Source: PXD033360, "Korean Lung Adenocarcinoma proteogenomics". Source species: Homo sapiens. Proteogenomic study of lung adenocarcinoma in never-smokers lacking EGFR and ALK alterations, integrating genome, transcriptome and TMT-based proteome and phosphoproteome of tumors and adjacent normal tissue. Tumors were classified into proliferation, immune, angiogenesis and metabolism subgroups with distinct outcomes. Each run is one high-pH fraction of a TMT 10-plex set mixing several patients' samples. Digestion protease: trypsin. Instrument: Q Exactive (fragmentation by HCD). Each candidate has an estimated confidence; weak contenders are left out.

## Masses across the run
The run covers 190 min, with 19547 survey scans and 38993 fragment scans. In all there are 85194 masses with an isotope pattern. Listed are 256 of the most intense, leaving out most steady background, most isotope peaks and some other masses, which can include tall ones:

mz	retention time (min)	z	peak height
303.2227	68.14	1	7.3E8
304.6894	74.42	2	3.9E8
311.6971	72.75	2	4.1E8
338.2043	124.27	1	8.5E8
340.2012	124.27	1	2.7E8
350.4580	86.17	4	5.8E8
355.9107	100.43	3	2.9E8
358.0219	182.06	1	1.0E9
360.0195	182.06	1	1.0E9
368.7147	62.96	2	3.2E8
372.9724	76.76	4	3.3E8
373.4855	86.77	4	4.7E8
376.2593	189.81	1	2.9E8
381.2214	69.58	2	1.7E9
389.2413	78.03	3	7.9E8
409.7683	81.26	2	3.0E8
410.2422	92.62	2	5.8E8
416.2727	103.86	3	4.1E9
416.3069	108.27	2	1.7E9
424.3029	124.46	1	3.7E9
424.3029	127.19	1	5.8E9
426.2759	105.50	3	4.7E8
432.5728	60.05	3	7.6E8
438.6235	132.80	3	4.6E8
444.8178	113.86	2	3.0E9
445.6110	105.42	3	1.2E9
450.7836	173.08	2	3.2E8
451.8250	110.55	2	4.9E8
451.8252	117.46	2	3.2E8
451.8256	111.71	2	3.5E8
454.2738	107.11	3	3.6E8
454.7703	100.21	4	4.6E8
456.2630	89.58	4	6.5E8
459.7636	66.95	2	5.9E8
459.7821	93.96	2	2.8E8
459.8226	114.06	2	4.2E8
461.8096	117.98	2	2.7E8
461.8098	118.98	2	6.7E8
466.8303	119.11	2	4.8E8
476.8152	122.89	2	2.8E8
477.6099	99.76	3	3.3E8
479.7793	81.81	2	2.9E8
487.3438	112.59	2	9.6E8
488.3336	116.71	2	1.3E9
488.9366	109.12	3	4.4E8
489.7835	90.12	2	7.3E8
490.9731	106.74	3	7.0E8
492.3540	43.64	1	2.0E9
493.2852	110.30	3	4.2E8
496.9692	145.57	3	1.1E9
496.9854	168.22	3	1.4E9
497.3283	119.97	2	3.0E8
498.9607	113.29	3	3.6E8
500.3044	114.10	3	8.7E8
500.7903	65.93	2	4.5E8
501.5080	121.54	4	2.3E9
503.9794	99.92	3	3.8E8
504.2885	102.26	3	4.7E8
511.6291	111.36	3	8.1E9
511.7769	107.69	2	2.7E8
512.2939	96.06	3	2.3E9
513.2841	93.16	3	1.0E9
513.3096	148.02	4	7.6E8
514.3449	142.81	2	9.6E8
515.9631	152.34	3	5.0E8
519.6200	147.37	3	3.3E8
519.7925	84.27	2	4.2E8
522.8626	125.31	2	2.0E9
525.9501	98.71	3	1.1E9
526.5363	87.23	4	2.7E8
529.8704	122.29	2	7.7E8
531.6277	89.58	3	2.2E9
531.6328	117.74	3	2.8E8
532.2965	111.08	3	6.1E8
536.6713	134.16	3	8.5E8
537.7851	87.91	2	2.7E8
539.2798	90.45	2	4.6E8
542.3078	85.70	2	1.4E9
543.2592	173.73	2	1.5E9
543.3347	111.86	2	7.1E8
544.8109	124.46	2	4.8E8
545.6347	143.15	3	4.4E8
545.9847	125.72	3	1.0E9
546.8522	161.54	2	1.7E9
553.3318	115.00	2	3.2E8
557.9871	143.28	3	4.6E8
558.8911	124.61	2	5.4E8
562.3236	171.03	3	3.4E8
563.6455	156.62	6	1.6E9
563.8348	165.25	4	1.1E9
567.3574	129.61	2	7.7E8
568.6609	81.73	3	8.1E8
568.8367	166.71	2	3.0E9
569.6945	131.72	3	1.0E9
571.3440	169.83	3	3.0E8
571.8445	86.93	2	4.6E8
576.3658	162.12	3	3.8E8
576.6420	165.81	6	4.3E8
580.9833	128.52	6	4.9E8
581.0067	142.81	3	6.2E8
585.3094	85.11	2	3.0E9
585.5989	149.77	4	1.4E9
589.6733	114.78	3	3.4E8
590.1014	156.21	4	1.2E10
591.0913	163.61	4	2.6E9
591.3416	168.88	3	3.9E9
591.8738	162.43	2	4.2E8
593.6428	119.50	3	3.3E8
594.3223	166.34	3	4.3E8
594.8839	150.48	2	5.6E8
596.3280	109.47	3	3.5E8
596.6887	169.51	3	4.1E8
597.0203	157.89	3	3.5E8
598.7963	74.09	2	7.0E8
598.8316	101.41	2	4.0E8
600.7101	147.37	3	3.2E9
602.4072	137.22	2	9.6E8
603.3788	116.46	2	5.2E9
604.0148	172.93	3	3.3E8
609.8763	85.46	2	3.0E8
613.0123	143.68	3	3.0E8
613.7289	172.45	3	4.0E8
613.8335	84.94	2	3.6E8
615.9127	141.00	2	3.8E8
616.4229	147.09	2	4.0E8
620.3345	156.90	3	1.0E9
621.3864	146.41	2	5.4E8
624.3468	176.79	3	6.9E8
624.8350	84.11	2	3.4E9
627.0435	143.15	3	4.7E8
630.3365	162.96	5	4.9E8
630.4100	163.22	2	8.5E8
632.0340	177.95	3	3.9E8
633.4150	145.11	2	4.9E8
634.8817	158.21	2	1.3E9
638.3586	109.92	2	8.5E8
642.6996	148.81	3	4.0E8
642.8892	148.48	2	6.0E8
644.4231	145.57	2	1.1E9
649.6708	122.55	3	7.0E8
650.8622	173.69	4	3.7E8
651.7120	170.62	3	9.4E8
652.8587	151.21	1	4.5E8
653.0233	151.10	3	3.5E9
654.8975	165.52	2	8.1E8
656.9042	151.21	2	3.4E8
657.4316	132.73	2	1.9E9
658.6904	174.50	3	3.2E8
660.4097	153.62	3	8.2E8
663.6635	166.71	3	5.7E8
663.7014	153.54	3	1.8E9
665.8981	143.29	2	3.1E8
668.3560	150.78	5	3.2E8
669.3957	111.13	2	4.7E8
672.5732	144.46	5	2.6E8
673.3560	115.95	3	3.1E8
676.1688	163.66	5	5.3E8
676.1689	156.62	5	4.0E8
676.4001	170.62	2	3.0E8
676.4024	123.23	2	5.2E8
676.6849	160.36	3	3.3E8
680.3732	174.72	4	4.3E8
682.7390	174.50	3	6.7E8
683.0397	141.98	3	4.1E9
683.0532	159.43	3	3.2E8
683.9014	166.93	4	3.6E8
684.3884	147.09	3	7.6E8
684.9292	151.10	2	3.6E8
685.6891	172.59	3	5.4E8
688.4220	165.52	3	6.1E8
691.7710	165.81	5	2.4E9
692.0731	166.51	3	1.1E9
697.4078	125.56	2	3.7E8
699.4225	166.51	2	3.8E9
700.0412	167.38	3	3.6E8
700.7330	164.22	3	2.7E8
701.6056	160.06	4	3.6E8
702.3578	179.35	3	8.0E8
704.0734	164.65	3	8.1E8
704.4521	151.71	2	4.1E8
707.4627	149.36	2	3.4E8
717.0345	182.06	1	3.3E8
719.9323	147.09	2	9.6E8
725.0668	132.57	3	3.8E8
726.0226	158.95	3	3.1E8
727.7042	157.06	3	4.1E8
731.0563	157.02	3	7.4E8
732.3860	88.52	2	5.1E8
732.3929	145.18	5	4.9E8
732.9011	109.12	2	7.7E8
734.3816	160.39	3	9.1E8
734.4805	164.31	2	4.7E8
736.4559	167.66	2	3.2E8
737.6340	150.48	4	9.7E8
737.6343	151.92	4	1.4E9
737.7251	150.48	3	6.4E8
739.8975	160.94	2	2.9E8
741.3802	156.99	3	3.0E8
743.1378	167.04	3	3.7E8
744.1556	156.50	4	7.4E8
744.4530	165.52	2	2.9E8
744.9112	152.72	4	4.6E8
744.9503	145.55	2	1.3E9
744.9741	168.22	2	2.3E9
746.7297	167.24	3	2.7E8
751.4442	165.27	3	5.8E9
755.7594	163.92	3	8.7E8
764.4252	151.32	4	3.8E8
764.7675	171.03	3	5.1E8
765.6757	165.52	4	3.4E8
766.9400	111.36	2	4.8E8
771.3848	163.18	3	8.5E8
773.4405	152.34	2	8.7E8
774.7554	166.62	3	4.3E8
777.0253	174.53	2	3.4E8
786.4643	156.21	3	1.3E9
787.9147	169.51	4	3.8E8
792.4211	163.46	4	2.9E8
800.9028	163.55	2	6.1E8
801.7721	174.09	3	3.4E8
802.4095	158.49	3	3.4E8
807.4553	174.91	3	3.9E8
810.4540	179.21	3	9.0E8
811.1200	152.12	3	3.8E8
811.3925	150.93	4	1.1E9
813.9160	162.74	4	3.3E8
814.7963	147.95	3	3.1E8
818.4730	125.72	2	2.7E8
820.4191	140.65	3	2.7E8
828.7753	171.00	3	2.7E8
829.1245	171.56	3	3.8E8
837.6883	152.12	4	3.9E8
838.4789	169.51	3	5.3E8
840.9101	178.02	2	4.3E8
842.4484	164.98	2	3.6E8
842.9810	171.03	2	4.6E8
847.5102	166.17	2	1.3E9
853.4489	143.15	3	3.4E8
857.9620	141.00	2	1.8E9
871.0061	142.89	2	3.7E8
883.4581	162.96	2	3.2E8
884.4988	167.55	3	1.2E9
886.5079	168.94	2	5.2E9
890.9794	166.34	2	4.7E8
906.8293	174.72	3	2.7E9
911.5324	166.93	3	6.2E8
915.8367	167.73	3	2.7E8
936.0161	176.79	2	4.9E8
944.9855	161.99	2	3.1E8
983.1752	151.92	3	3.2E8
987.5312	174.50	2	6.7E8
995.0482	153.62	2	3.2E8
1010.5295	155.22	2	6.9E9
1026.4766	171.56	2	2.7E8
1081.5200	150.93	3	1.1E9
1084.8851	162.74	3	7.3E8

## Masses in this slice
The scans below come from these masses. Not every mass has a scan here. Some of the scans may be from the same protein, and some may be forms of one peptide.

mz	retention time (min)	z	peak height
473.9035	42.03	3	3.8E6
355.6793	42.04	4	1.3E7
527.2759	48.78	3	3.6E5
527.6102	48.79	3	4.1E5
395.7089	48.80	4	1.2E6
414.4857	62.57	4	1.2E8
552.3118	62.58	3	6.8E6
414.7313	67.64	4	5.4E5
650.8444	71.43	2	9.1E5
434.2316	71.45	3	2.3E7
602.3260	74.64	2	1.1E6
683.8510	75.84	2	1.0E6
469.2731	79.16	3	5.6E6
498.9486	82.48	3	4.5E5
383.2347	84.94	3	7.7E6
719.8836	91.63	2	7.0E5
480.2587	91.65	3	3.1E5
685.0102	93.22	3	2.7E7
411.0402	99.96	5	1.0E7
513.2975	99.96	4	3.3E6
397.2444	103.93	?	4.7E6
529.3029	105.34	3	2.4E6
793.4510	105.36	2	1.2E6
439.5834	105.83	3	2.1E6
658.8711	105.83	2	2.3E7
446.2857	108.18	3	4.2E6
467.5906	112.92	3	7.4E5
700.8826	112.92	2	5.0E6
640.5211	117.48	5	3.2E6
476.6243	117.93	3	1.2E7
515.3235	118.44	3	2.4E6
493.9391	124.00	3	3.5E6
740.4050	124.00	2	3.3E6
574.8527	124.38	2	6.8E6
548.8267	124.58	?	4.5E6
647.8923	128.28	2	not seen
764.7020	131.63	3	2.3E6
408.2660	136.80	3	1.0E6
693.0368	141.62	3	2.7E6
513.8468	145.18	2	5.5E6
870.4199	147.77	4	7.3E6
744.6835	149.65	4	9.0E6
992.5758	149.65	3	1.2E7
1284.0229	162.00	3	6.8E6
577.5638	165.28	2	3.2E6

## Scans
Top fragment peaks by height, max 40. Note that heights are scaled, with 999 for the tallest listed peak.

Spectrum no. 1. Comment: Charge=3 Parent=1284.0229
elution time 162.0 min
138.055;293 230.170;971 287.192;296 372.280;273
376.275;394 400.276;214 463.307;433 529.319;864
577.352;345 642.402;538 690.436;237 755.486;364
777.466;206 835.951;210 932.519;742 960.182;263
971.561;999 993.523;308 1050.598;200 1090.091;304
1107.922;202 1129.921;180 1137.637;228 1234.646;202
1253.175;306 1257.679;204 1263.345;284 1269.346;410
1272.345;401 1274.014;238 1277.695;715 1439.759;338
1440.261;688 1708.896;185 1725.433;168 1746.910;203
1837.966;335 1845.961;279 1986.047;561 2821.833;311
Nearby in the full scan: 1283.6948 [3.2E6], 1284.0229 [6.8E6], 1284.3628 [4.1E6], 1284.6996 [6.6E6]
Best candidate: no reliable match

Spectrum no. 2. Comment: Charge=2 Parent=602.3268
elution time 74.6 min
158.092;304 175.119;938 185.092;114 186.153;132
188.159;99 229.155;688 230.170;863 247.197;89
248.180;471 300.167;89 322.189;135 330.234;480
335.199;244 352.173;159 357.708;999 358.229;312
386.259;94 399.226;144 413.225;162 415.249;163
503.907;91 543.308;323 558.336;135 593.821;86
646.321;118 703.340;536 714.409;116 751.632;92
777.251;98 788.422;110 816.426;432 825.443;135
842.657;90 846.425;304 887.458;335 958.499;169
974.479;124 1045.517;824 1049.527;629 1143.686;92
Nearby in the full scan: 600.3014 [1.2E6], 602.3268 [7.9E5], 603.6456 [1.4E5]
Best candidate: [+229.1629]-QC[+57.0215]QGLAAAR (prob. 99%)
Protein: Synaptotagmin-like protein 1 (SYTL1, Q8IYJ3)
What each peak is: y1-NH3 at 158.092, y1 at 175.119, intact tag at 230.170, y3-NH3 at 300.167, a1 at 330.234, b1 at 358.229, y6 at 558.336, b3 at 646.321, b4 at 703.340, b5 at 816.426, y8 at 846.425, b6 at 887.458, b7 at 958.499

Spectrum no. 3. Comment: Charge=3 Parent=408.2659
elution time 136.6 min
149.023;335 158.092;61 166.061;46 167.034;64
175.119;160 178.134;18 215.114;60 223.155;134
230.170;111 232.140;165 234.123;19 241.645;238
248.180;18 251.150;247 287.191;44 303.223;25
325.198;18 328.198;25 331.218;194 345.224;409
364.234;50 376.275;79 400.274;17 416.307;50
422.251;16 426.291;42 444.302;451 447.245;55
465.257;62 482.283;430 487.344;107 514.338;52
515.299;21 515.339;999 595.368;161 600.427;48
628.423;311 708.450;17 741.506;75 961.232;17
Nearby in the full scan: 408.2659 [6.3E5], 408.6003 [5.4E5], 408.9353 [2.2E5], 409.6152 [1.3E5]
Best candidate: [+229.1629]-TLAILHLGR (prob. 99%)
Protein: Podocan-like protein 1 (PODNL1, Q6PEZ8)
What each peak is: y1-NH3 at 158.092, y1 at 175.119, y2-NH3 at 215.114, internal-LH-CO at 223.155, intact tag at 230.170, y2 at 232.140, y4(2+) at 241.645, internal-LH at 251.150, a1 at 303.223, y3-NH3 at 328.198, b1 at 331.218, y3 at 345.224, internal-ILH at 364.234, a2 at 416.307, b2-H2O at 426.291, b2 at 444.302, y4-NH3 at 465.257, y4 at 482.283, a3 at 487.344, b3 at 515.339, y5 at 595.368, a4 at 600.427, b4 at 628.423, y6 at 708.450, b5 at 741.506

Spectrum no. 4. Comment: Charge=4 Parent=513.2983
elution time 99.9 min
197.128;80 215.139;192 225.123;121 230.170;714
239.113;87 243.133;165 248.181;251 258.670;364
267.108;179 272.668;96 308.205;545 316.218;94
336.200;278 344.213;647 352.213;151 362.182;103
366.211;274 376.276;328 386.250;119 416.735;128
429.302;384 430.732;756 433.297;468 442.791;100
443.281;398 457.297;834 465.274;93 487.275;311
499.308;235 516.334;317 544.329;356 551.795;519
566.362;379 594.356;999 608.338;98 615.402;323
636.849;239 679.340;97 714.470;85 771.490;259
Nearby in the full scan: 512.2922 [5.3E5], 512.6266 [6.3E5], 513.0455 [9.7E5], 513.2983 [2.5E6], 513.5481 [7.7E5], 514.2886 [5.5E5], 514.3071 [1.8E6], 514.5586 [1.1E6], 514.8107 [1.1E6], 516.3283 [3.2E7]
Best candidate: [+229.1629]-NLHHELELGVVM[+15.9949]GK[+229.1629] (prob. 90%)
Protein: Oxaloacetate tautomerase FAHD1, mitochondrial (FAHD1, Q6P587)
What each peak is: internal-EL-CO at 215.139, internal-EL-H2O at 225.123, intact tag at 230.170, internal-HE-CO at 239.113, internal-EL at 243.133, internal-HE at 267.108, a1 at 316.218, b1 at 344.213, b4(2+) at 366.211, y1 at 376.276, a2 at 429.302, b5(2+) at 430.732, y2 at 433.297, b2 at 457.297, b6(2+) at 487.275, y3-CH4SO at 516.334, b7(2+) at 551.795, a3 at 566.362, b3 at 594.356, b8(2+) at 608.338, y4-CH4SO at 615.402, b9(2+) at 636.849, y5-CH4SO at 714.470, y6-CH4SO at 771.490

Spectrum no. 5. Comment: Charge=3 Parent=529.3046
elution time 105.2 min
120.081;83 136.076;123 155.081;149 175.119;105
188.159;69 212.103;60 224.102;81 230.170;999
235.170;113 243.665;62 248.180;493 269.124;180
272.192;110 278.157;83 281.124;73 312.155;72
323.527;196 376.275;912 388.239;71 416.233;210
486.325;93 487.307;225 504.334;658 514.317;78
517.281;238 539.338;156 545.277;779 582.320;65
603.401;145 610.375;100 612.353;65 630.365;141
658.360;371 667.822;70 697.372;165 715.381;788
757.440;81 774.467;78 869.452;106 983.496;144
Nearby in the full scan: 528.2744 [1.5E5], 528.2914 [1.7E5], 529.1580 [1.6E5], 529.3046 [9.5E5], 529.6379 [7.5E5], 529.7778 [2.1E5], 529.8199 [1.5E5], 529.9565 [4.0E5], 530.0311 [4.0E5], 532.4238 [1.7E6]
Best candidate: [+229.1629]-GEELGPGNVQK[+229.1629] (prob. 99%)
Protein: Mitochondrial carrier homolog 2 (MTCH2, Q9Y6C9)
What each peak is: internal-GP at 155.081, internal-GPG at 212.103, intact tag at 230.170, internal-PGN at 269.124, y1 at 376.275, a2 at 388.239, b2 at 416.233, y2-H2O at 486.325, y2-NH3 at 487.307, y2 at 504.334, a3 at 517.281, b3 at 545.277, y3 at 603.401, a4 at 630.365, b4 at 658.360, b5-H2O at 697.372, b5 at 715.381, y5-NH3 at 757.440, y5 at 774.467, b7 at 869.452, b8 at 983.496

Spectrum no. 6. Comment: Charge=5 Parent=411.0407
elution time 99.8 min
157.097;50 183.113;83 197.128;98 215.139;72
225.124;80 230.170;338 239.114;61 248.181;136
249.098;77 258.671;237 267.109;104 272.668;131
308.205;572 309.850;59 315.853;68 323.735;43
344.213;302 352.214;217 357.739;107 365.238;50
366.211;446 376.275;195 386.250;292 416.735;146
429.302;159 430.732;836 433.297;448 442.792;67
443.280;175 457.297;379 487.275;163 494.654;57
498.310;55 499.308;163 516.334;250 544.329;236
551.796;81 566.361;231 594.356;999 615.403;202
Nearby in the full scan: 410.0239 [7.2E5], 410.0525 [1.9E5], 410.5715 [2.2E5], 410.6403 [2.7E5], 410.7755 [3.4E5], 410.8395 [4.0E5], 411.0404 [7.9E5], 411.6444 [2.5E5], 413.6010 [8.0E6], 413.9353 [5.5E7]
Best candidate: [+229.1629]-NLHHELELGVVM[+15.9949]GK[+229.1629] picked at isotope +1 (prob. 90%)
Protein: Oxaloacetate tautomerase FAHD1, mitochondrial (FAHD1, Q6P587)
What each peak is: internal-GV at 157.097, intact tag at 230.170, internal-HE-CO at 239.114, internal-HE-H2O at 249.098, internal-HE at 267.109, b1 at 344.213, b4(2+) at 366.211, y1 at 376.275, a2 at 429.302, b5(2+) at 430.732, y2 at 433.297, b2 at 457.297, b6(2+) at 487.275, y3-CH4SO at 516.334, b7(2+) at 551.796, a3 at 566.361, b3 at 594.356, y4-CH4SO at 615.403

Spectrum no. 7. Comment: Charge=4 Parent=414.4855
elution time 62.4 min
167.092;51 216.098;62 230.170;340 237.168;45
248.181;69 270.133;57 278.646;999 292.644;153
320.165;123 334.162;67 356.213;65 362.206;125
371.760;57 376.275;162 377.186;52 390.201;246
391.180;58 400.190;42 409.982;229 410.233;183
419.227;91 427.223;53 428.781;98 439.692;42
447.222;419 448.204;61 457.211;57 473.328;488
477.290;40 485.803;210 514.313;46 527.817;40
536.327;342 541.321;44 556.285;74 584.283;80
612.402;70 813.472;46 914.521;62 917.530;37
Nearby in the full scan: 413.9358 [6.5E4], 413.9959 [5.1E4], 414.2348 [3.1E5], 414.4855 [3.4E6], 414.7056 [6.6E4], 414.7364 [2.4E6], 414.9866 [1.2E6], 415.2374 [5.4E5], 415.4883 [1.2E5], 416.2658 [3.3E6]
Best candidate: [+229.1629]-C[+57.0215]GHTNNLRPK[+229.1629] (prob. 99%)
Protein: Ubiquitin-ribosomal protein eL40 fusion protein (UBA52, P62987)
What each peak is: internal-TN at 216.098, intact tag at 230.170, y2(2+) at 237.168, b3(2+) at 292.644, b4-H2O(2+) at 334.162, a1 at 362.206, y4(2+) at 371.760, y1 at 376.275, b1 at 390.201, b5-H2O(2+) at 391.180, b5(2+) at 400.190, p-H2O(4+) at 409.982, p-NH3(4+) at 410.233, a2 at 419.227, b9(3+) at 427.223, y5(2+) at 428.781, b2 at 447.222, b6-H2O(2+) at 448.204, b6(2+) at 457.211, y2 at 473.328, y6-NH3(2+) at 477.290, y6(2+) at 485.803, y7-NH3(2+) at 527.817, y7(2+) at 536.327, a3 at 556.285, b3 at 584.283, y3-NH3 at 612.402

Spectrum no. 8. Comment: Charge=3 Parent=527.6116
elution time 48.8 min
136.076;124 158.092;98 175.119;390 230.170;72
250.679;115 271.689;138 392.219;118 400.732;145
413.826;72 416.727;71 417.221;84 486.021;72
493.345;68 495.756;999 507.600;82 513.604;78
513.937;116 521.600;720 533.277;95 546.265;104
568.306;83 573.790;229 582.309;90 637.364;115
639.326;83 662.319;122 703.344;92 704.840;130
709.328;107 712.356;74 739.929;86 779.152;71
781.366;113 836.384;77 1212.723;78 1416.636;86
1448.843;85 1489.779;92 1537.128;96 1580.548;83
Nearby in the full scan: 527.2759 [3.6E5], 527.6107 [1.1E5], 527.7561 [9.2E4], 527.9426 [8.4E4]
Best candidate: [+229.1629]-RREEAYENQR picked at isotope +1 (prob. 99%)
Protein: Tectonin beta-propeller repeat-containing protein 1 (TECPR1, Q7Z6L1)
What each peak is: imm(Y) at 136.076, y1-NH3 at 158.092, y1 at 175.119, intact tag at 230.170, b2(2+) at 271.689, b4-NH3(2+) at 392.219, b4(2+) at 400.732, y3 at 417.221, p-NH3(3+) at 521.600, y4 at 546.265, b7-NH3(2+) at 573.790, b7(2+) at 582.309, b8(2+) at 639.326, y5 at 709.328

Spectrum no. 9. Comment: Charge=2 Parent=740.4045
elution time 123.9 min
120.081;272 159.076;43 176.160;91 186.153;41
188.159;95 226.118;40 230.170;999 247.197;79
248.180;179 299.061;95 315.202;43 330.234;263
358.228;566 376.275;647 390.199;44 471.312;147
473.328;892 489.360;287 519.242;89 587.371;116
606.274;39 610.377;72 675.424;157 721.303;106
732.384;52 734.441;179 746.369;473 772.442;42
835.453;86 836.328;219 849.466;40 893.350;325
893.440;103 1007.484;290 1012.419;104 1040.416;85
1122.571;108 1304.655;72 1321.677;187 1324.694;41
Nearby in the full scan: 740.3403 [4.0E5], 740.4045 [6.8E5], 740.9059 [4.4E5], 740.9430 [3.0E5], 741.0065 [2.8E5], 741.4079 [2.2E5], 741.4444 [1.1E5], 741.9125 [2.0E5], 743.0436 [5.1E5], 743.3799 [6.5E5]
Best candidate: [+229.1629]-QLC[+57.0215]DFNPK[+229.1629] (prob. 99%)
Protein: Clathrin light chain B (CLTB, P09497)
What each peak is: imm(F) at 120.081, intact tag at 230.170, a1 at 330.234, b1 at 358.228, y1 at 376.275, b2 at 471.312, y2 at 473.328, y3 at 587.371, y4 at 734.441, b4 at 746.369, y5 at 849.466, b5 at 893.440, b6 at 1007.484, y7 at 1122.571

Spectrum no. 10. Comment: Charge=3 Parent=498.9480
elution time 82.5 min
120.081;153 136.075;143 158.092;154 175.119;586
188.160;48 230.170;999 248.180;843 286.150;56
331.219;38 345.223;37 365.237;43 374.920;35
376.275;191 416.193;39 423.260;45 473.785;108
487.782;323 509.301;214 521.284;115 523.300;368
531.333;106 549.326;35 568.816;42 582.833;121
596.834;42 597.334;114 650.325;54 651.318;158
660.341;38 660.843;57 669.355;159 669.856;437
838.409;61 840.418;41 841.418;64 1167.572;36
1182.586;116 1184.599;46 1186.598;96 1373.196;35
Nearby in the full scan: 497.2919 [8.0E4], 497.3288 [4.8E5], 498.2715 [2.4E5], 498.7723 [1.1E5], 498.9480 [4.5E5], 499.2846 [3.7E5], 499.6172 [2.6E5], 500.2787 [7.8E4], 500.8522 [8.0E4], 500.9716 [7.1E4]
Best candidate: [+229.1629]-EK[+229.1629]EEAFQR (prob. 99%)
Protein: Formin-like protein 3 (FMNL3, Q8IVF7)
What each peak is: imm(F) at 120.081, y1-NH3 at 158.092, y1 at 175.119, intact tag at 230.170, y2-NH3 at 286.150, a1 at 331.219, b3(2+) at 423.260, b4(2+) at 487.782, y4 at 521.284, b5(2+) at 523.300, y7(2+) at 568.816, b6(2+) at 596.834, y5 at 650.325

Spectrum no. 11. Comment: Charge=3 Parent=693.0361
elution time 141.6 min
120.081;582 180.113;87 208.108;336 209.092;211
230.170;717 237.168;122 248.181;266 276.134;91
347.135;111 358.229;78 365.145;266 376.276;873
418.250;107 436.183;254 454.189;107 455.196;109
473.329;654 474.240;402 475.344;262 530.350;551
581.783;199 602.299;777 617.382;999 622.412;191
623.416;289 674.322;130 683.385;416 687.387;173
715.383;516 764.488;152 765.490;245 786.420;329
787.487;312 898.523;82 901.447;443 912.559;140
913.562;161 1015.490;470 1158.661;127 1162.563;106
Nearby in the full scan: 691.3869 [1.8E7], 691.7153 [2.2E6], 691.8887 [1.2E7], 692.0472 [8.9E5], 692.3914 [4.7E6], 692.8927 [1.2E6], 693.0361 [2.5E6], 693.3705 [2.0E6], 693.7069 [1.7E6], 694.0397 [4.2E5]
Best candidate: [+229.1629]-EDQIADNFQGISGPK[+229.1629] (prob. 99%)
Protein: Oxidation resistance protein 1 (OXR1, Q8N573)
What each peak is: imm(F) at 120.081, intact tag at 230.170, y2(2+) at 237.168, internal-FQ at 276.134, y1 at 376.276, y2 at 473.329, b2 at 474.240, y3 at 530.350, b3 at 602.299, y4 at 617.382, a4 at 687.387, b4 at 715.383, b5 at 786.420, y6 at 787.487, y7-NH3 at 898.523, b6 at 901.447, b7 at 1015.490, b8 at 1162.563

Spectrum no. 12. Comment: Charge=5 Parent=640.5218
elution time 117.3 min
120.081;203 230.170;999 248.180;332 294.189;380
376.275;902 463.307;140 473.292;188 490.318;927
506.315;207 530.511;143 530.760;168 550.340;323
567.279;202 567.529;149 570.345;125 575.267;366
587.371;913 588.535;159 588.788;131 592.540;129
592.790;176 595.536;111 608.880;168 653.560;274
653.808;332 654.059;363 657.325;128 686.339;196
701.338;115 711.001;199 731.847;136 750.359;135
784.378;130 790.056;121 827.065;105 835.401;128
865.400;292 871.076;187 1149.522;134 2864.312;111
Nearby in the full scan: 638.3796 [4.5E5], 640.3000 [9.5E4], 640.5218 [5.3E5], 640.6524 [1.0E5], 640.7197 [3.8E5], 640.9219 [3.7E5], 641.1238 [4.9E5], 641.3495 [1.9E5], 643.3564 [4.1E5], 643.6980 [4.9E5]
Best candidate: [+229.1629]-NYC[+57.0215]RNPDRELRPWC[+57.0215]FTTDPNK[+229.1629] picked at isotope +1 (prob. 60%)
Protein: Plasminogen (PLG, P00747), if the peptide is right
What each peak is: imm(F) at 120.081, intact tag at 230.170, y3(2+) at 294.189, y1 at 376.275, y2-NH3 at 473.292, y2 at 490.318, y3-NH3 at 570.345, b7(2+) at 575.267, y3 at 587.371, b18(3+) at 871.076, b7 at 1149.522

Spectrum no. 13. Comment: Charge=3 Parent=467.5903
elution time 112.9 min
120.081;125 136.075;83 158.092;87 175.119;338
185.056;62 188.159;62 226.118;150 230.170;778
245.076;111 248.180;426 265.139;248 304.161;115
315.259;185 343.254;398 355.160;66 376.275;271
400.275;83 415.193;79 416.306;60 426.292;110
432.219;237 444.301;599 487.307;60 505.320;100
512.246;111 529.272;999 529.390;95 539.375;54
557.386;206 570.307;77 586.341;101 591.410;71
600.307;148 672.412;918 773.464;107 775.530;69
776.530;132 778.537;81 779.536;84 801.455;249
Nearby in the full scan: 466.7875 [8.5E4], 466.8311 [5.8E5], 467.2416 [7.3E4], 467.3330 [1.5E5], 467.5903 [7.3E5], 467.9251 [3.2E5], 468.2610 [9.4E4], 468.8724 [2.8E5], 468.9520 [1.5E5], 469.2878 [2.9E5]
Best candidate: [+229.1629]-LTIDEAPQER (prob. 99%)
Protein: Synaptotagmin-like protein 1 (SYTL1, Q8IYJ3)
What each peak is: y1-NH3 at 158.092, y1 at 175.119, internal-PQ at 226.118, intact tag at 230.170, internal-DE at 245.076, y4(2+) at 265.139, y2 at 304.161, a1 at 315.259, b1 at 343.254, internal-PQE at 355.160, y3-NH3 at 415.193, a2 at 416.306, b2-H2O at 426.292, y3 at 432.219, b2 at 444.301, y4-NH3 at 512.246, y4 at 529.272, a3 at 529.390, b3-H2O at 539.375, b3 at 557.386, y5 at 600.307, b4 at 672.412, a5 at 773.464, b5 at 801.455

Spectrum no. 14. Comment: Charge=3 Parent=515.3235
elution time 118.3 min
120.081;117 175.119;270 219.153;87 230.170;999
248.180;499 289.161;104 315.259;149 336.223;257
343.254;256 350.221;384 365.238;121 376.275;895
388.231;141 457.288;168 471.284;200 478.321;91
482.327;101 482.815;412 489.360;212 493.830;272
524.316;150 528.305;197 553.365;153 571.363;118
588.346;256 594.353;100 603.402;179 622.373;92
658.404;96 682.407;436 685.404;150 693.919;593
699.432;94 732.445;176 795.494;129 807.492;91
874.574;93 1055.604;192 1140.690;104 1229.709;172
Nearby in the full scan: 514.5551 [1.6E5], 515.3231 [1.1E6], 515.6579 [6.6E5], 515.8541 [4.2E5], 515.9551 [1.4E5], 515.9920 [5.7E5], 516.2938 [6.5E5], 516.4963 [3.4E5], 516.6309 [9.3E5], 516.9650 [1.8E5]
Best candidate: [+229.1629]-LRAEIENIK[+229.1629] (prob. 99%)
Protein: Keratin, type II cytoskeletal 4 (KRT4, P19013) (or a close relative), a common contaminant
What each peak is: intact tag at 230.170, a1 at 315.259, b1 at 343.254, b4(2+) at 350.221, y1 at 376.275, b6(2+) at 471.284, b2-NH3 at 482.327, y2 at 489.360, b7(2+) at 528.305, b3-NH3 at 553.365, y3 at 603.402, b4-NH3 at 682.407, b4 at 699.432, y4 at 732.445, b5-NH3 at 795.494, b7 at 1055.604

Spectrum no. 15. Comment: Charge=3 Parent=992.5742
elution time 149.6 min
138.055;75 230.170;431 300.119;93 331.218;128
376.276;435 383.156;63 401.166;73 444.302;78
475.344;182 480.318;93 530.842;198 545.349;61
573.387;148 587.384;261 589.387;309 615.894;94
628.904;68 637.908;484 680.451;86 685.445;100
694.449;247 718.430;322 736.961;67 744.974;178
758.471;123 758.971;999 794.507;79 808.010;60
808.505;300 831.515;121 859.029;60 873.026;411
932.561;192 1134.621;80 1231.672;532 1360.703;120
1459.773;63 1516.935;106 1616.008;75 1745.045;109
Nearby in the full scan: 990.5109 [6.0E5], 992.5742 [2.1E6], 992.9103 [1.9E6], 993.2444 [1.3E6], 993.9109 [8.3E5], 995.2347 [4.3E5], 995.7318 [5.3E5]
Best candidate: [+229.1629]-TLTGK[+229.1629]TITLEVEPSDTIENVK[+229.1629] (prob. 99%)
Protein: Ubiquitin-ribosomal protein eL40 fusion protein (UBA52, P62987) (or a close relative)
What each peak is: intact tag at 230.170, internal-PSD at 300.119, b1 at 331.218, y1 at 376.276, internal-PSDT at 401.166, b2 at 444.302, y2 at 475.344, b5(2+) at 480.318, b6(2+) at 530.842, b3 at 545.349, b7(2+) at 587.384, y3 at 589.387, b8-H2O(2+) at 628.904, b8(2+) at 637.908, b9-H2O(2+) at 685.445, b9(2+) at 694.449, y4 at 718.430, b10(2+) at 758.971, b11(2+) at 808.505, y5 at 831.515, b12(2+) at 873.026, y6 at 932.561, y8 at 1134.621, y9 at 1231.672, y11 at 1459.773, b10 at 1516.935, b11 at 1616.008, b12 at 1745.045

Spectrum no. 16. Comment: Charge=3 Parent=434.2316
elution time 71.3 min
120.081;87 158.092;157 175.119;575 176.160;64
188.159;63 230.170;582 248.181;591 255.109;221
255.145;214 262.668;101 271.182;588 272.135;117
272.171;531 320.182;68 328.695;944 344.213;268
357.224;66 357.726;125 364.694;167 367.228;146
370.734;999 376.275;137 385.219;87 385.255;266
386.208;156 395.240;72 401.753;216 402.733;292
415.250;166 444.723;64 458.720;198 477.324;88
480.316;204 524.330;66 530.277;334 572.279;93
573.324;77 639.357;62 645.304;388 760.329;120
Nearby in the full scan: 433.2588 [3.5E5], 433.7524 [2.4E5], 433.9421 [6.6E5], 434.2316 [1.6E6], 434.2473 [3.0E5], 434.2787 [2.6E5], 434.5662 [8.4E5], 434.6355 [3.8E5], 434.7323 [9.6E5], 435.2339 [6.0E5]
Best candidate: [+229.1629]-NADDDRIPR (prob. 99%)
Protein: Eukaryotic translation initiation factor 3 subunit A (EIF3A, Q14152)
What each peak is: y1-NH3 at 158.092, y1 at 175.119, intact tag at 230.170, y2-NH3 at 255.145, y4-NH3(2+) at 262.668, y4(2+) at 271.182, internal-DR at 272.135, y2 at 272.171, y5-NH3(2+) at 320.182, y5(2+) at 328.695, b1 at 344.213, internal-DRI at 385.219, y3 at 385.255, y6(2+) at 386.208, b2 at 415.250, b6(2+) at 458.720, y4-NH3 at 524.330, b3 at 530.277, y5-NH3 at 639.357, b4 at 645.304, b5 at 760.329

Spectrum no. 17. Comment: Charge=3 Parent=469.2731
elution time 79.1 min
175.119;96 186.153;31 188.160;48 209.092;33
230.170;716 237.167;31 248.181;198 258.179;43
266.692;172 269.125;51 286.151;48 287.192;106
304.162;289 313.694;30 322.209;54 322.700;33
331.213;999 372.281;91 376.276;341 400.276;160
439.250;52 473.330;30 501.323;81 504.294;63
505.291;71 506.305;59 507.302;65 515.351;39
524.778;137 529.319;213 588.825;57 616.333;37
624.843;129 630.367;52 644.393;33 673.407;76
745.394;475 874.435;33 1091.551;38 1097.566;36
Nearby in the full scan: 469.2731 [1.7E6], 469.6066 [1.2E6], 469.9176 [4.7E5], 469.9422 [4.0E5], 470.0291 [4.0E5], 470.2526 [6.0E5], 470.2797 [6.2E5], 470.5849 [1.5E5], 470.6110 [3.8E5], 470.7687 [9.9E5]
Best candidate: [+229.1629]-GLETDERK[+229.1629] (prob. 99%)
Protein: Platelet-derived growth factor receptor beta (PDGFRB, P09619)
What each peak is: intact tag at 230.170, y2-NH3(2+) at 258.179, y2(2+) at 266.692, internal-ER at 286.151, b1 at 287.192, y3-H2O(2+) at 322.209, y3-NH3(2+) at 322.700, y3(2+) at 331.213, a2 at 372.281, y1 at 376.276, b2 at 400.276, y5(2+) at 439.250, a3 at 501.323, y2-NH3 at 515.351, b3 at 529.319, b4 at 630.367, y3-NH3 at 644.393, b5 at 745.394, b6 at 874.435

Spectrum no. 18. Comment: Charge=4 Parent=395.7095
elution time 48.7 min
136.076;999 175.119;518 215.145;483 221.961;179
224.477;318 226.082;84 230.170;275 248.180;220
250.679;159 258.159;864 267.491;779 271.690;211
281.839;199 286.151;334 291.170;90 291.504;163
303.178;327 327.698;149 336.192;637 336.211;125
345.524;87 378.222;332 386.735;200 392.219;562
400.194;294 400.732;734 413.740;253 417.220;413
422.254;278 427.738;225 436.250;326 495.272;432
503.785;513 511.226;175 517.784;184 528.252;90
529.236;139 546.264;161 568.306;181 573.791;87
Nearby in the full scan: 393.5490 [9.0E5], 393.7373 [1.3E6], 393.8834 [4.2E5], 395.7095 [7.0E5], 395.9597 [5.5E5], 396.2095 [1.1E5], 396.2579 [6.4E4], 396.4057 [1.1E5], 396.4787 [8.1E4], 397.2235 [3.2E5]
Best candidate: [+229.1629]-RREEAYENQR (prob. 99%)
Protein: Tectonin beta-propeller repeat-containing protein 1 (TECPR1, Q7Z6L1)
What each peak is: imm(Y) at 136.076, y1 at 175.119, b3(3+) at 224.477, intact tag at 230.170, b4(3+) at 267.491, b2(2+) at 271.690, y2-NH3 at 286.151, b5(3+) at 291.170, y2 at 303.178, b3-NH3(2+) at 327.698, b3(2+) at 336.211, b6(3+) at 345.524, b4-NH3(2+) at 392.219, y3-NH3 at 400.194, b4(2+) at 400.732, y3 at 417.220, b5-NH3(2+) at 427.738, b5(2+) at 436.250, b6(2+) at 517.784, y4-H2O at 528.252, y4-NH3 at 529.236, y4 at 546.264, b7-NH3(2+) at 573.791

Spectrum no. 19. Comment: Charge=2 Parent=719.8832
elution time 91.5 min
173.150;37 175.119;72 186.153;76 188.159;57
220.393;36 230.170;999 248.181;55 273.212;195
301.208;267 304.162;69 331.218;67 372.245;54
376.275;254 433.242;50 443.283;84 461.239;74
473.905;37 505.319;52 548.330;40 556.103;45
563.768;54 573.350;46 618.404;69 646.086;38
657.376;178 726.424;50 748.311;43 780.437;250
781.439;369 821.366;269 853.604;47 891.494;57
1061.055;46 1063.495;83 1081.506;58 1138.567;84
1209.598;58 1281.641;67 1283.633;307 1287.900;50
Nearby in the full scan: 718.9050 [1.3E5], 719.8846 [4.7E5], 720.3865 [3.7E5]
Best candidate: [+229.1629]-AC[+57.0215]SSGELEK[+229.1629] (prob. 99%)
Protein: Protein Wnt-4 (WNT4, P56705)
What each peak is: intact tag at 230.170, a1 at 273.212, b1 at 301.208, y1 at 376.275, a2 at 433.242, b2 at 461.239, y2 at 505.319, y3 at 618.404, b6 at 821.366, y6 at 891.494, b8 at 1063.495, y8 at 1138.567

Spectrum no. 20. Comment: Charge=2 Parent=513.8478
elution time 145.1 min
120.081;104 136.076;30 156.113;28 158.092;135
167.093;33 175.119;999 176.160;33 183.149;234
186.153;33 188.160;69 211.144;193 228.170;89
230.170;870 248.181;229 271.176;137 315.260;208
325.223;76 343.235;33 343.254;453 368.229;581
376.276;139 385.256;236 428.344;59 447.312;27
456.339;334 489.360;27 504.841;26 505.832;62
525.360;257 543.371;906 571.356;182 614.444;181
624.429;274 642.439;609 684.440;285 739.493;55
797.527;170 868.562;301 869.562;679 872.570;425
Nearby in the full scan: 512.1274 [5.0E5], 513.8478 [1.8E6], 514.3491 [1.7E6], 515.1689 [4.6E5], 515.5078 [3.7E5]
Best candidate: [+229.1629]-LLSVPLR (prob. 99%)
Protein: Apoptosis-associated speck-like protein containing a CARD (PYCARD, Q9ULZ3)
What each peak is: y1-NH3 at 158.092, y1 at 175.119, internal-PL-CO at 183.149, internal-PL at 211.144, intact tag at 230.170, y2-NH3 at 271.176, a1 at 315.260, b1 at 343.254, y3-NH3 at 368.229, y3 at 385.256, a2 at 428.344, b2 at 456.339, p-H2O(2+) at 504.841, b3-H2O at 525.360, b3 at 543.371, y5 at 571.356, a4 at 614.444, b4-H2O at 624.429, b4 at 642.439, y6 at 684.440, b5 at 739.493

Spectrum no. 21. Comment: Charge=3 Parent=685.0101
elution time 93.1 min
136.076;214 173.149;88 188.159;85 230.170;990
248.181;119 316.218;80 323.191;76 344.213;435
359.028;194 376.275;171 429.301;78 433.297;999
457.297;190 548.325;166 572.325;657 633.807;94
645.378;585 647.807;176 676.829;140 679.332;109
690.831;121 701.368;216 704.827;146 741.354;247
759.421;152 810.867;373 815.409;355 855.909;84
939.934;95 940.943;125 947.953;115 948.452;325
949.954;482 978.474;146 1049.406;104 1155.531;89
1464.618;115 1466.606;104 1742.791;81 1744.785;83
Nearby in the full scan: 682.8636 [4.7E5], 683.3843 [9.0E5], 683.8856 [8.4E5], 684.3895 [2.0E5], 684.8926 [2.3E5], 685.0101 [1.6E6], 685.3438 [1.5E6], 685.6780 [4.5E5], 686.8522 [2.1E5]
Best candidate: [+229.1629]-NLDENYC[+57.0215]RNPDGK[+229.1629] (prob. 99%)
Protein: Plasminogen (PLG, P00747)
What each peak is: imm(Y) at 136.076, intact tag at 230.170, a1 at 316.218, y4(2+) at 323.191, b1 at 344.213, y1 at 376.275, a2 at 429.301, y2 at 433.297, b2 at 457.297, y3 at 548.325, b3 at 572.325, y4 at 645.378, b8(2+) at 647.807, y9(2+) at 676.829, p-NH3(3+) at 679.332, b4 at 701.368, b9(2+) at 704.827, y10(2+) at 741.354, y5 at 759.421, b11(2+) at 810.867, b5 at 815.409, b6 at 978.474

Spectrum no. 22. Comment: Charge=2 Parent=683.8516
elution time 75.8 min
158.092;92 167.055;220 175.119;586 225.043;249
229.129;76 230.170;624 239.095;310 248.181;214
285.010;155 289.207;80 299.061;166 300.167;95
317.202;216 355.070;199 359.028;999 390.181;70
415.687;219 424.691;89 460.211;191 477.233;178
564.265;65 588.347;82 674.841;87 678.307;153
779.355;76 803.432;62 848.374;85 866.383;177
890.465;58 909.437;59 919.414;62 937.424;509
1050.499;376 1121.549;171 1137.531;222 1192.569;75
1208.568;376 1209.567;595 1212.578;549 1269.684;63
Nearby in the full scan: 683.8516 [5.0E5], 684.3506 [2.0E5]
Best candidate: [+229.1629]-SC[+57.0215]SNTSALAAR (prob. 99%)
Protein: Lysine-specific demethylase 6A (KDM6A, O15550)
What each peak is: y1-NH3 at 158.092, y1 at 175.119, y2-NH3 at 229.129, intact tag at 230.170, a1 at 289.207, y3-NH3 at 300.167, b1 at 317.202, b2 at 477.233, b3 at 564.265, y6 at 588.347, p-H2O(2+) at 674.841, b4 at 678.307, b5 at 779.355, y8 at 803.432, b6-H2O at 848.374, b6 at 866.383, y9 at 890.465, b7-H2O at 919.414, b7 at 937.424, b8 at 1050.499, b9 at 1121.549

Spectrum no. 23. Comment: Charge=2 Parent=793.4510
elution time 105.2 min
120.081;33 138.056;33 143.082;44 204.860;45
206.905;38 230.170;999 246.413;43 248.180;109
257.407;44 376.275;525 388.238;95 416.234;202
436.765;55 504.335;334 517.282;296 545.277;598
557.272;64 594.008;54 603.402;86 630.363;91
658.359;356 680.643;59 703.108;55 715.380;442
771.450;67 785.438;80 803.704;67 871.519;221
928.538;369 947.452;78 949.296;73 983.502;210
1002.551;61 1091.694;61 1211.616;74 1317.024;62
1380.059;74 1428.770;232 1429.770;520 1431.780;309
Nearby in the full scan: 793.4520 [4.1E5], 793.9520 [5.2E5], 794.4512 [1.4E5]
Same neutral mass as scan 5, at another charge and at about the same time. Recurring here: scan 5's b2, b3, b4, b5, b8, y1, y2 and y3.
Best candidate: [+229.1629]-GEELGPGNVQK[+229.1629] (prob. 99%)
Protein: Mitochondrial carrier homolog 2 (MTCH2, Q9Y6C9)
What each peak is: intact tag at 230.170, y1 at 376.275, a2 at 388.238, b2 at 416.234, y2 at 504.335, a3 at 517.282, b3 at 545.277, y3 at 603.402, a4 at 630.363, b4 at 658.359, b5 at 715.380, y6 at 871.519, y7 at 928.538, b8 at 983.502

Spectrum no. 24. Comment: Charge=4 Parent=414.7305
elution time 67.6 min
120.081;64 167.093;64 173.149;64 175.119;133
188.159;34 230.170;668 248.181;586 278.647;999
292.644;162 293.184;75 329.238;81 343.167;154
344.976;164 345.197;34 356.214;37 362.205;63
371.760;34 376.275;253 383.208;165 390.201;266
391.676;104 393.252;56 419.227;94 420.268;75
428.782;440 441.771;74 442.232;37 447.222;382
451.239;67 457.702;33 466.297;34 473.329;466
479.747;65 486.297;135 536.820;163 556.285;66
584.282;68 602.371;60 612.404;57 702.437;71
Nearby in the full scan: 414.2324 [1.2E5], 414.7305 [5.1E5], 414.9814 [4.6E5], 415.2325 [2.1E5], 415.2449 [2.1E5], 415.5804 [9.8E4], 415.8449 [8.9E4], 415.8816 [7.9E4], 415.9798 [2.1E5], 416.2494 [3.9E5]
Compared with scan 7, this peptide measures about 0.98 Da heavier. The peaks in common include that scan's b1, b2, b3, b3(2+), y1, y2, y4(2+) and y5(2+). Shifted by that mass, divided by the ion's charge: that scan's b6(2+) to 457.702, y6(2+) to 486.297, y7(2+) to 536.820.
Best candidate: [+229.1629]-C[+57.0215]GHTN[+0.9840]NLRPK[+229.1629] (prob. 90%); alternatively [+229.1629]-C[+57.0215]GHTNN[+0.9840]LRPK[+229.1629] (prob. 5%)
Protein: Ubiquitin-ribosomal protein eL40 fusion protein (UBA52, P62987)
What each peak is under the best match: intact tag at 230.170, b3(2+) at 292.644, b4(2+) at 343.167, a1 at 362.205, y4(2+) at 371.760, y1 at 376.275, b1 at 390.201, b5-H2O(2+) at 391.676, a2 at 419.227, y5-NH3(2+) at 420.268, y5(2+) at 428.782, b2 at 447.222, b6(2+) at 457.702, y2 at 473.329, y6(2+) at 486.297, y7(2+) at 536.820, a3 at 556.285, b3 at 584.282, y3-NH3 at 612.404

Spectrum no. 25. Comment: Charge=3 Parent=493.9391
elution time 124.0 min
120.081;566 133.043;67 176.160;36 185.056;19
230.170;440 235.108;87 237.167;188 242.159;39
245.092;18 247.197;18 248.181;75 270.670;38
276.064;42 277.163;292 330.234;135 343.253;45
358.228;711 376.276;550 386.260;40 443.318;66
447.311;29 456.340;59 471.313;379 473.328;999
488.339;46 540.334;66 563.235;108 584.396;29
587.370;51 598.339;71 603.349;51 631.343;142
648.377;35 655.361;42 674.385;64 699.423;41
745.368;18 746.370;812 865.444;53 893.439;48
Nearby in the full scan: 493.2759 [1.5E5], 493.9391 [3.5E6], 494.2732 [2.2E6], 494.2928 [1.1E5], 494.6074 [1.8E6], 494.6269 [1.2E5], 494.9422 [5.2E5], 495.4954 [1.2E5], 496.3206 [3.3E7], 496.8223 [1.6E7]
Same neutral mass as scan 9, at another charge and at about the same time. Shared peaks include scan 9's b1, b2, b4, b5, y1, y2 and y3.
Best candidate: [+229.1629]-QLC[+57.0215]DFNPK[+229.1629] (prob. 99%)
Protein: Clathrin light chain B (CLTB, P09497)
What each peak is: imm(F) at 120.081, imm(C(cam)) at 133.043, intact tag at 230.170, y2(2+) at 237.167, internal-C[+57.0215]D at 276.064, a1 at 330.234, b1 at 358.228, y1 at 376.276, a2 at 443.318, b2 at 471.313, y2 at 473.328, y3 at 587.370, a3 at 603.349, b3 at 631.343, b4 at 746.370, a5 at 865.444, b5 at 893.439

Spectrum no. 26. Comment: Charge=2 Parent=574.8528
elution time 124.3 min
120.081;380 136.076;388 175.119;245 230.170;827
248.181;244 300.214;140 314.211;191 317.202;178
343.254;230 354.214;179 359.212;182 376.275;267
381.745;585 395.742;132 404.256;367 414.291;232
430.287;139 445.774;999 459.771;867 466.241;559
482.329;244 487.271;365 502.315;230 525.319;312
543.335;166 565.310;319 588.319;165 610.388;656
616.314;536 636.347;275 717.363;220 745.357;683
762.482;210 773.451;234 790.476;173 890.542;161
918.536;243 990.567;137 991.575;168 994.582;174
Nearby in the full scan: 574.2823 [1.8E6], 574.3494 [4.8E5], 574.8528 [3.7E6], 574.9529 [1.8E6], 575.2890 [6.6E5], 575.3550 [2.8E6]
Best candidate: no confident match
Part of the spectrum fits: [+229.1629]-EQEELNDAVGFSR (3+), giving y1 at 175.119, y4 at 466.241, b2 at 487.271, y5 at 565.310, b3 at 616.314, y6 at 636.347, b4 at 745.357

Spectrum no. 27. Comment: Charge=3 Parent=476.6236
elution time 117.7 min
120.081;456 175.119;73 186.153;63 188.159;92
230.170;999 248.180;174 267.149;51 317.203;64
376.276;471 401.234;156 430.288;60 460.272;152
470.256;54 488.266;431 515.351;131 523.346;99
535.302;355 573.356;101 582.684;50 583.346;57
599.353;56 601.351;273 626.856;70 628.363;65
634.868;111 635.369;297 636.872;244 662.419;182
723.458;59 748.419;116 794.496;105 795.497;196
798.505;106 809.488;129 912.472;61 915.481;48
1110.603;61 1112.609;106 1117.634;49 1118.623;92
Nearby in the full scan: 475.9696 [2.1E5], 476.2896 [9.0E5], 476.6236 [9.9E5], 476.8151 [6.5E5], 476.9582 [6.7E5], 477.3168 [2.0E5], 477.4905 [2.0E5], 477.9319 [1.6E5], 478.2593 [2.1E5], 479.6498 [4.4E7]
Best candidate: [+229.1629]-GNSLFFRK[+229.1629] picked at isotope +1 (prob. 99%)
Protein: Mitochondrial carrier homolog 2 (MTCH2, Q9Y6C9)
What each peak is: imm(F) at 120.081, intact tag at 230.170, y1 at 376.276, b2 at 401.234, a3 at 460.272, b3-H2O at 470.256, b3 at 488.266, y2-NH3 at 515.351, a4 at 573.356, b4-H2O at 583.346, b4 at 601.351, y3-NH3 at 662.419, b5 at 748.419, y4-NH3 at 809.488

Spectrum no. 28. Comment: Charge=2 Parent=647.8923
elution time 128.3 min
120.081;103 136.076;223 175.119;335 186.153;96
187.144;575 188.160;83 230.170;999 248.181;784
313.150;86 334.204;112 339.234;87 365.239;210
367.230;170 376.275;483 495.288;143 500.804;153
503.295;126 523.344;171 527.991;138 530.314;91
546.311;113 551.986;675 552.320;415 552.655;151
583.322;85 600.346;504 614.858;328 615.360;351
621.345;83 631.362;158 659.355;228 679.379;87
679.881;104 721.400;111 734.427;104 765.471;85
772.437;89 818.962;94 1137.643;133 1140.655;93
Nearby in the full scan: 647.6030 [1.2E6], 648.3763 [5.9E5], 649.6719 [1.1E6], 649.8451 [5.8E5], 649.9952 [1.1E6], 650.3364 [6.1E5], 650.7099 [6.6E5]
Best candidate: [+229.1629]-SNVEIFK[+229.1629] (prob. 90%)
Protein: Protein SDA1 homolog (SDAD1, Q9NVU7)
What each peak is: imm(F) at 120.081, intact tag at 230.170, y1 at 376.275, y2 at 523.344, b3 at 530.314, a4 at 631.362, b4 at 659.355, y4 at 765.471, b5 at 772.437

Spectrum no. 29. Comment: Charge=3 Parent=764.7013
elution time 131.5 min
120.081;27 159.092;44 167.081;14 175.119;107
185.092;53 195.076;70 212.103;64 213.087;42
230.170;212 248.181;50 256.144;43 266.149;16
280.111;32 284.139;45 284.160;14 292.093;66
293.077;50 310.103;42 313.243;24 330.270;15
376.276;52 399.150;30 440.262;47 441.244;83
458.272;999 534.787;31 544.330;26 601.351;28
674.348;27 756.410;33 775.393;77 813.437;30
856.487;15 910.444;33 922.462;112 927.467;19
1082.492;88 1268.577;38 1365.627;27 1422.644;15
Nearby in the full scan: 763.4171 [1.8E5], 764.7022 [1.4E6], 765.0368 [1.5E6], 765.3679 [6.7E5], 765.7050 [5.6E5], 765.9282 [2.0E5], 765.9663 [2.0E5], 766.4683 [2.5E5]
Best candidate: NPDADK[+229.1629]GPWC[+57.0215]FTTDPSVR (prob. 99%)
Protein: Plasminogen (PLG, P00747)
What each peak is: imm(F) at 120.081, imm(W) at 159.092, internal-PS-H2O at 167.081, y1 at 175.119, internal-PS at 185.092, b2-NH3 at 195.076, b2 at 212.103, internal-PD at 213.087, intact tag at 230.170, internal-PW-CO at 256.144, internal-PSV-H2O at 266.149, internal-PW at 284.139, internal-PSV at 284.160, b3-NH3 at 310.103, internal-PDAD at 399.150, y4-H2O at 440.262, y4-NH3 at 441.244, y4 at 458.272, internal-ADK[+229.1629] at 544.330, internal-ADK[+229.1629]G at 601.351, y6 at 674.348, internal-PDADK[+229.1629] at 756.410, y7 at 775.393, b7-NH3 at 910.444, y8 at 922.462, b7 at 927.467, y9 at 1082.492, y10 at 1268.577, y11 at 1365.627, y12 at 1422.644

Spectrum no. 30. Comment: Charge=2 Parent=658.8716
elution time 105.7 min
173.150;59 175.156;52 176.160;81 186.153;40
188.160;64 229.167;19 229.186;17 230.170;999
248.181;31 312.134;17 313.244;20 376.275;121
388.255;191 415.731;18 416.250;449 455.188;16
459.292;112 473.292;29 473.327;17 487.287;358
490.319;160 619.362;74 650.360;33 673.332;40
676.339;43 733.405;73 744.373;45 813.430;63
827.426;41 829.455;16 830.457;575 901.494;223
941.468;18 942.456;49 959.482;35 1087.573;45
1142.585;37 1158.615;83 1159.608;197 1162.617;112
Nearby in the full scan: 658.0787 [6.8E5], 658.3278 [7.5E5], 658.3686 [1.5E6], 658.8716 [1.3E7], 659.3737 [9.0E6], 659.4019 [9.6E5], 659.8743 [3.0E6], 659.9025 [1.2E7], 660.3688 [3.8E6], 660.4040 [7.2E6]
Best candidate: [+229.1629]-WAPNENK[+229.1629] (prob. 99%)
Protein: Actin-related protein 2/3 complex subunit 1B (ARPC1B, O15143)
What each peak is: intact tag at 230.170, y1 at 376.275, a1 at 388.255, y5(2+) at 415.731, b1 at 416.250, internal-PNEN at 455.188, a2 at 459.292, y2-NH3 at 473.292, b2 at 487.287, y2 at 490.319, y3 at 619.362, p-NH3(2+) at 650.360, y4 at 733.405, y5-NH3 at 813.430, b5 at 827.426, y5 at 830.457, y6 at 901.494, b6 at 941.468

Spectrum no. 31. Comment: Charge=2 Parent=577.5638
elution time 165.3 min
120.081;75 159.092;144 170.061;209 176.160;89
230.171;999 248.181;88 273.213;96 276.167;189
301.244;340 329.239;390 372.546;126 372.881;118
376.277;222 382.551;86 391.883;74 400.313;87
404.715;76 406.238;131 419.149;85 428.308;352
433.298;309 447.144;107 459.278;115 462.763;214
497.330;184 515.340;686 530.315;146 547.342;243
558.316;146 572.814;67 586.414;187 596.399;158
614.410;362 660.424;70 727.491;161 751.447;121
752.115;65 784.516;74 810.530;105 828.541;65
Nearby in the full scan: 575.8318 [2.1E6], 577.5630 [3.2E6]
Best candidate: unknown

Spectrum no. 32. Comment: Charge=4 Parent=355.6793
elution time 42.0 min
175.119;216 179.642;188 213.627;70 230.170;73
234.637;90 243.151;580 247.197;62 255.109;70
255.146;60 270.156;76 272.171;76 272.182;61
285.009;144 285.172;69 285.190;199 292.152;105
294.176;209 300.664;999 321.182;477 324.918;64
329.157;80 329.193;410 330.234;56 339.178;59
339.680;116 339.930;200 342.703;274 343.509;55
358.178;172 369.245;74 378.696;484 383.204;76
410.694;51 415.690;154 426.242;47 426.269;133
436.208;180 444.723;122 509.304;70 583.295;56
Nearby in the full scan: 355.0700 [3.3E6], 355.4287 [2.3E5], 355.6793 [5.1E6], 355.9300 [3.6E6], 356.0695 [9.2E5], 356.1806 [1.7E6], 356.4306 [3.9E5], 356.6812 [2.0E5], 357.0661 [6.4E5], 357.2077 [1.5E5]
Best candidate: [+229.1629]-RGM[+15.9949]DDDRGPR (prob. 99%)
Protein: Eukaryotic translation initiation factor 3 subunit A (EIF3A, Q14152)
What each peak is: y1 at 175.119, intact tag at 230.170, y4-NH3(2+) at 234.637, y4(2+) at 243.151, y2-NH3 at 255.146, y2 at 272.171, y5-NH3(2+) at 292.152, y5(2+) at 300.664, internal-DRG at 329.157, y3 at 329.193, p-CH4SO(4+) at 339.680, y6(2+) at 358.178, b5(2+) at 410.694, y7(2+) at 415.690, b2-NH3 at 426.269, y5-NH3 at 583.295

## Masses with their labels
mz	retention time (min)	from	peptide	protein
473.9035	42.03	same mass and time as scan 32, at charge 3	[+229.1629]-RGM[+15.9949]DDDRGPR	EIF3A
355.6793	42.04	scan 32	[+229.1629]-RGM[+15.9949]DDDRGPR	EIF3A
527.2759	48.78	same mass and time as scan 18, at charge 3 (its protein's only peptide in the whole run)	[+229.1629]-RREEAYENQR	TECPR1 (rests on one peptide)
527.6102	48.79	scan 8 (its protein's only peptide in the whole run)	[+229.1629]-RREEAYENQR picked at isotope +1	TECPR1 (rests on one peptide)
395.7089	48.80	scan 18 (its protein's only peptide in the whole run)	[+229.1629]-RREEAYENQR	TECPR1 (rests on one peptide)
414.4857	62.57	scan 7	[+229.1629]-C[+57.0215]GHTNNLRPK[+229.1629]	UBA52
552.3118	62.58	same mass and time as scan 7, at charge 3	[+229.1629]-C[+57.0215]GHTNNLRPK[+229.1629]	UBA52
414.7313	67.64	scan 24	[+229.1629]-C[+57.0215]GHTN[+0.9840]NLRPK[+229.1629] (site uncertain)	UBA52
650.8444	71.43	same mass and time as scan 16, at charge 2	[+229.1629]-NADDDRIPR	EIF3A
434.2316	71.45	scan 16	[+229.1629]-NADDDRIPR	EIF3A
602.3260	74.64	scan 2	[+229.1629]-QC[+57.0215]QGLAAAR	SYTL1
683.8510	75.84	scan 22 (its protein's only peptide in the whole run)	[+229.1629]-SC[+57.0215]SNTSALAAR	KDM6A (rests on one peptide)
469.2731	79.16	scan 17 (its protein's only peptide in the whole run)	[+229.1629]-GLETDERK[+229.1629]	PDGFRB (rests on one peptide)
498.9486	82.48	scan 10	[+229.1629]-EK[+229.1629]EEAFQR	FMNL3
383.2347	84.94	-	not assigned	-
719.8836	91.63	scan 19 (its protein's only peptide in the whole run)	[+229.1629]-AC[+57.0215]SSGELEK[+229.1629]	WNT4 (rests on one peptide)
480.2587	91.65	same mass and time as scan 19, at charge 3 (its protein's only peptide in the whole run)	[+229.1629]-AC[+57.0215]SSGELEK[+229.1629]	WNT4 (rests on one peptide)
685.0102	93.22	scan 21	[+229.1629]-NLDENYC[+57.0215]RNPDGK[+229.1629]	PLG
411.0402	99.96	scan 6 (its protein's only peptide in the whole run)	[+229.1629]-NLHHELELGVVM[+15.9949]GK[+229.1629] picked at isotope +1	FAHD1 (rests on one peptide)
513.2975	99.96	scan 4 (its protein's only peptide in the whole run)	[+229.1629]-NLHHELELGVVM[+15.9949]GK[+229.1629]	FAHD1 (rests on one peptide)
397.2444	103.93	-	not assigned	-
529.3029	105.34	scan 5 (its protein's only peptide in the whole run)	[+229.1629]-GEELGPGNVQK[+229.1629]	MTCH2 (rests on one peptide)
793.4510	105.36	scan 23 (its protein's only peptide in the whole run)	[+229.1629]-GEELGPGNVQK[+229.1629]	MTCH2 (rests on one peptide)
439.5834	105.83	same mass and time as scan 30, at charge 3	[+229.1629]-WAPNENK[+229.1629]	ARPC1B
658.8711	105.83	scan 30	[+229.1629]-WAPNENK[+229.1629]	ARPC1B
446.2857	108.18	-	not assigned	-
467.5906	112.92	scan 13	[+229.1629]-LTIDEAPQER	SYTL1
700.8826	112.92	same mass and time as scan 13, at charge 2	[+229.1629]-LTIDEAPQER	SYTL1
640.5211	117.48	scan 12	[+229.1629]-NYC[+57.0215]RNPDRELRPWC[+57.0215]FTTDPNK[+229.1629] picked at isotope +1 (uncertain)	PLG, if the peptide is right
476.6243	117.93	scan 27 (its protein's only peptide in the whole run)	[+229.1629]-GNSLFFRK[+229.1629] picked at isotope +1	MTCH2 (rests on one peptide)
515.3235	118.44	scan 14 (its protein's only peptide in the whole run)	[+229.1629]-LRAEIENIK[+229.1629]	KRT4 (or a close relative), a contaminant (rests on one peptide)
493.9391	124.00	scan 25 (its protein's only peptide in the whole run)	[+229.1629]-QLC[+57.0215]DFNPK[+229.1629]	CLTB (rests on one peptide)
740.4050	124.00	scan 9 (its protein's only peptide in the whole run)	[+229.1629]-QLC[+57.0215]DFNPK[+229.1629]	CLTB (rests on one peptide)
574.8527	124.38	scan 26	not assigned	-
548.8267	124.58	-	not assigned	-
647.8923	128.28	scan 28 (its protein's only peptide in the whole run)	[+229.1629]-SNVEIFK[+229.1629]	SDAD1 (rests on one peptide)
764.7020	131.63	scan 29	NPDADK[+229.1629]GPWC[+57.0215]FTTDPSVR	PLG
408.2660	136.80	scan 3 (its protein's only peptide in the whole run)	[+229.1629]-TLAILHLGR	PODNL1 (rests on one peptide)
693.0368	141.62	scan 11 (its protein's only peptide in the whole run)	[+229.1629]-EDQIADNFQGISGPK[+229.1629]	OXR1 (rests on one peptide)
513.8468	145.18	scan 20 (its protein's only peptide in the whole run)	[+229.1629]-LLSVPLR	PYCARD (rests on one peptide)
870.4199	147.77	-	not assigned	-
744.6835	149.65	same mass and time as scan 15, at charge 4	[+229.1629]-TLTGK[+229.1629]TITLEVEPSDTIENVK[+229.1629]	UBA52 (or a close relative)
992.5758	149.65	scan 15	[+229.1629]-TLTGK[+229.1629]TITLEVEPSDTIENVK[+229.1629]	UBA52 (or a close relative)
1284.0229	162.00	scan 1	not assigned	-
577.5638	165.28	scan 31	not assigned	-

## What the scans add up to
- Scans 2 and 13: 2 peptides of Synaptotagmin-like protein 1 (SYTL1, Q8IYJ3). These scans cover residues 139-148 and 289-297 of its 562 residues.
- Scans 5, 23 and 27: 2 peptides of Mitochondrial carrier homolog 2 (MTCH2, Q9Y6C9). These scans cover residues 101-111 and 281-288 of its 303 residues.
- Scans 7, 15 and 24: 2 peptides of Ubiquitin-ribosomal protein eL40 fusion protein (UBA52, P62987). These scans cover residues 7-27 and 115-124 of its 128 residues. 1 of the peptides could also come from a close relative.
- Scans 16 and 32: 2 peptides of Eukaryotic translation initiation factor 3 subunit A (EIF3A, Q14152). These scans cover residues 960-969 and 1122-1130 of its 1382 residues.
- Scans 21 and 29: 2 peptides of Plasminogen (PLG, P00747). These scans cover residues 318-330 and 428-445 of its 810 residues. Scan 12 may belong here too.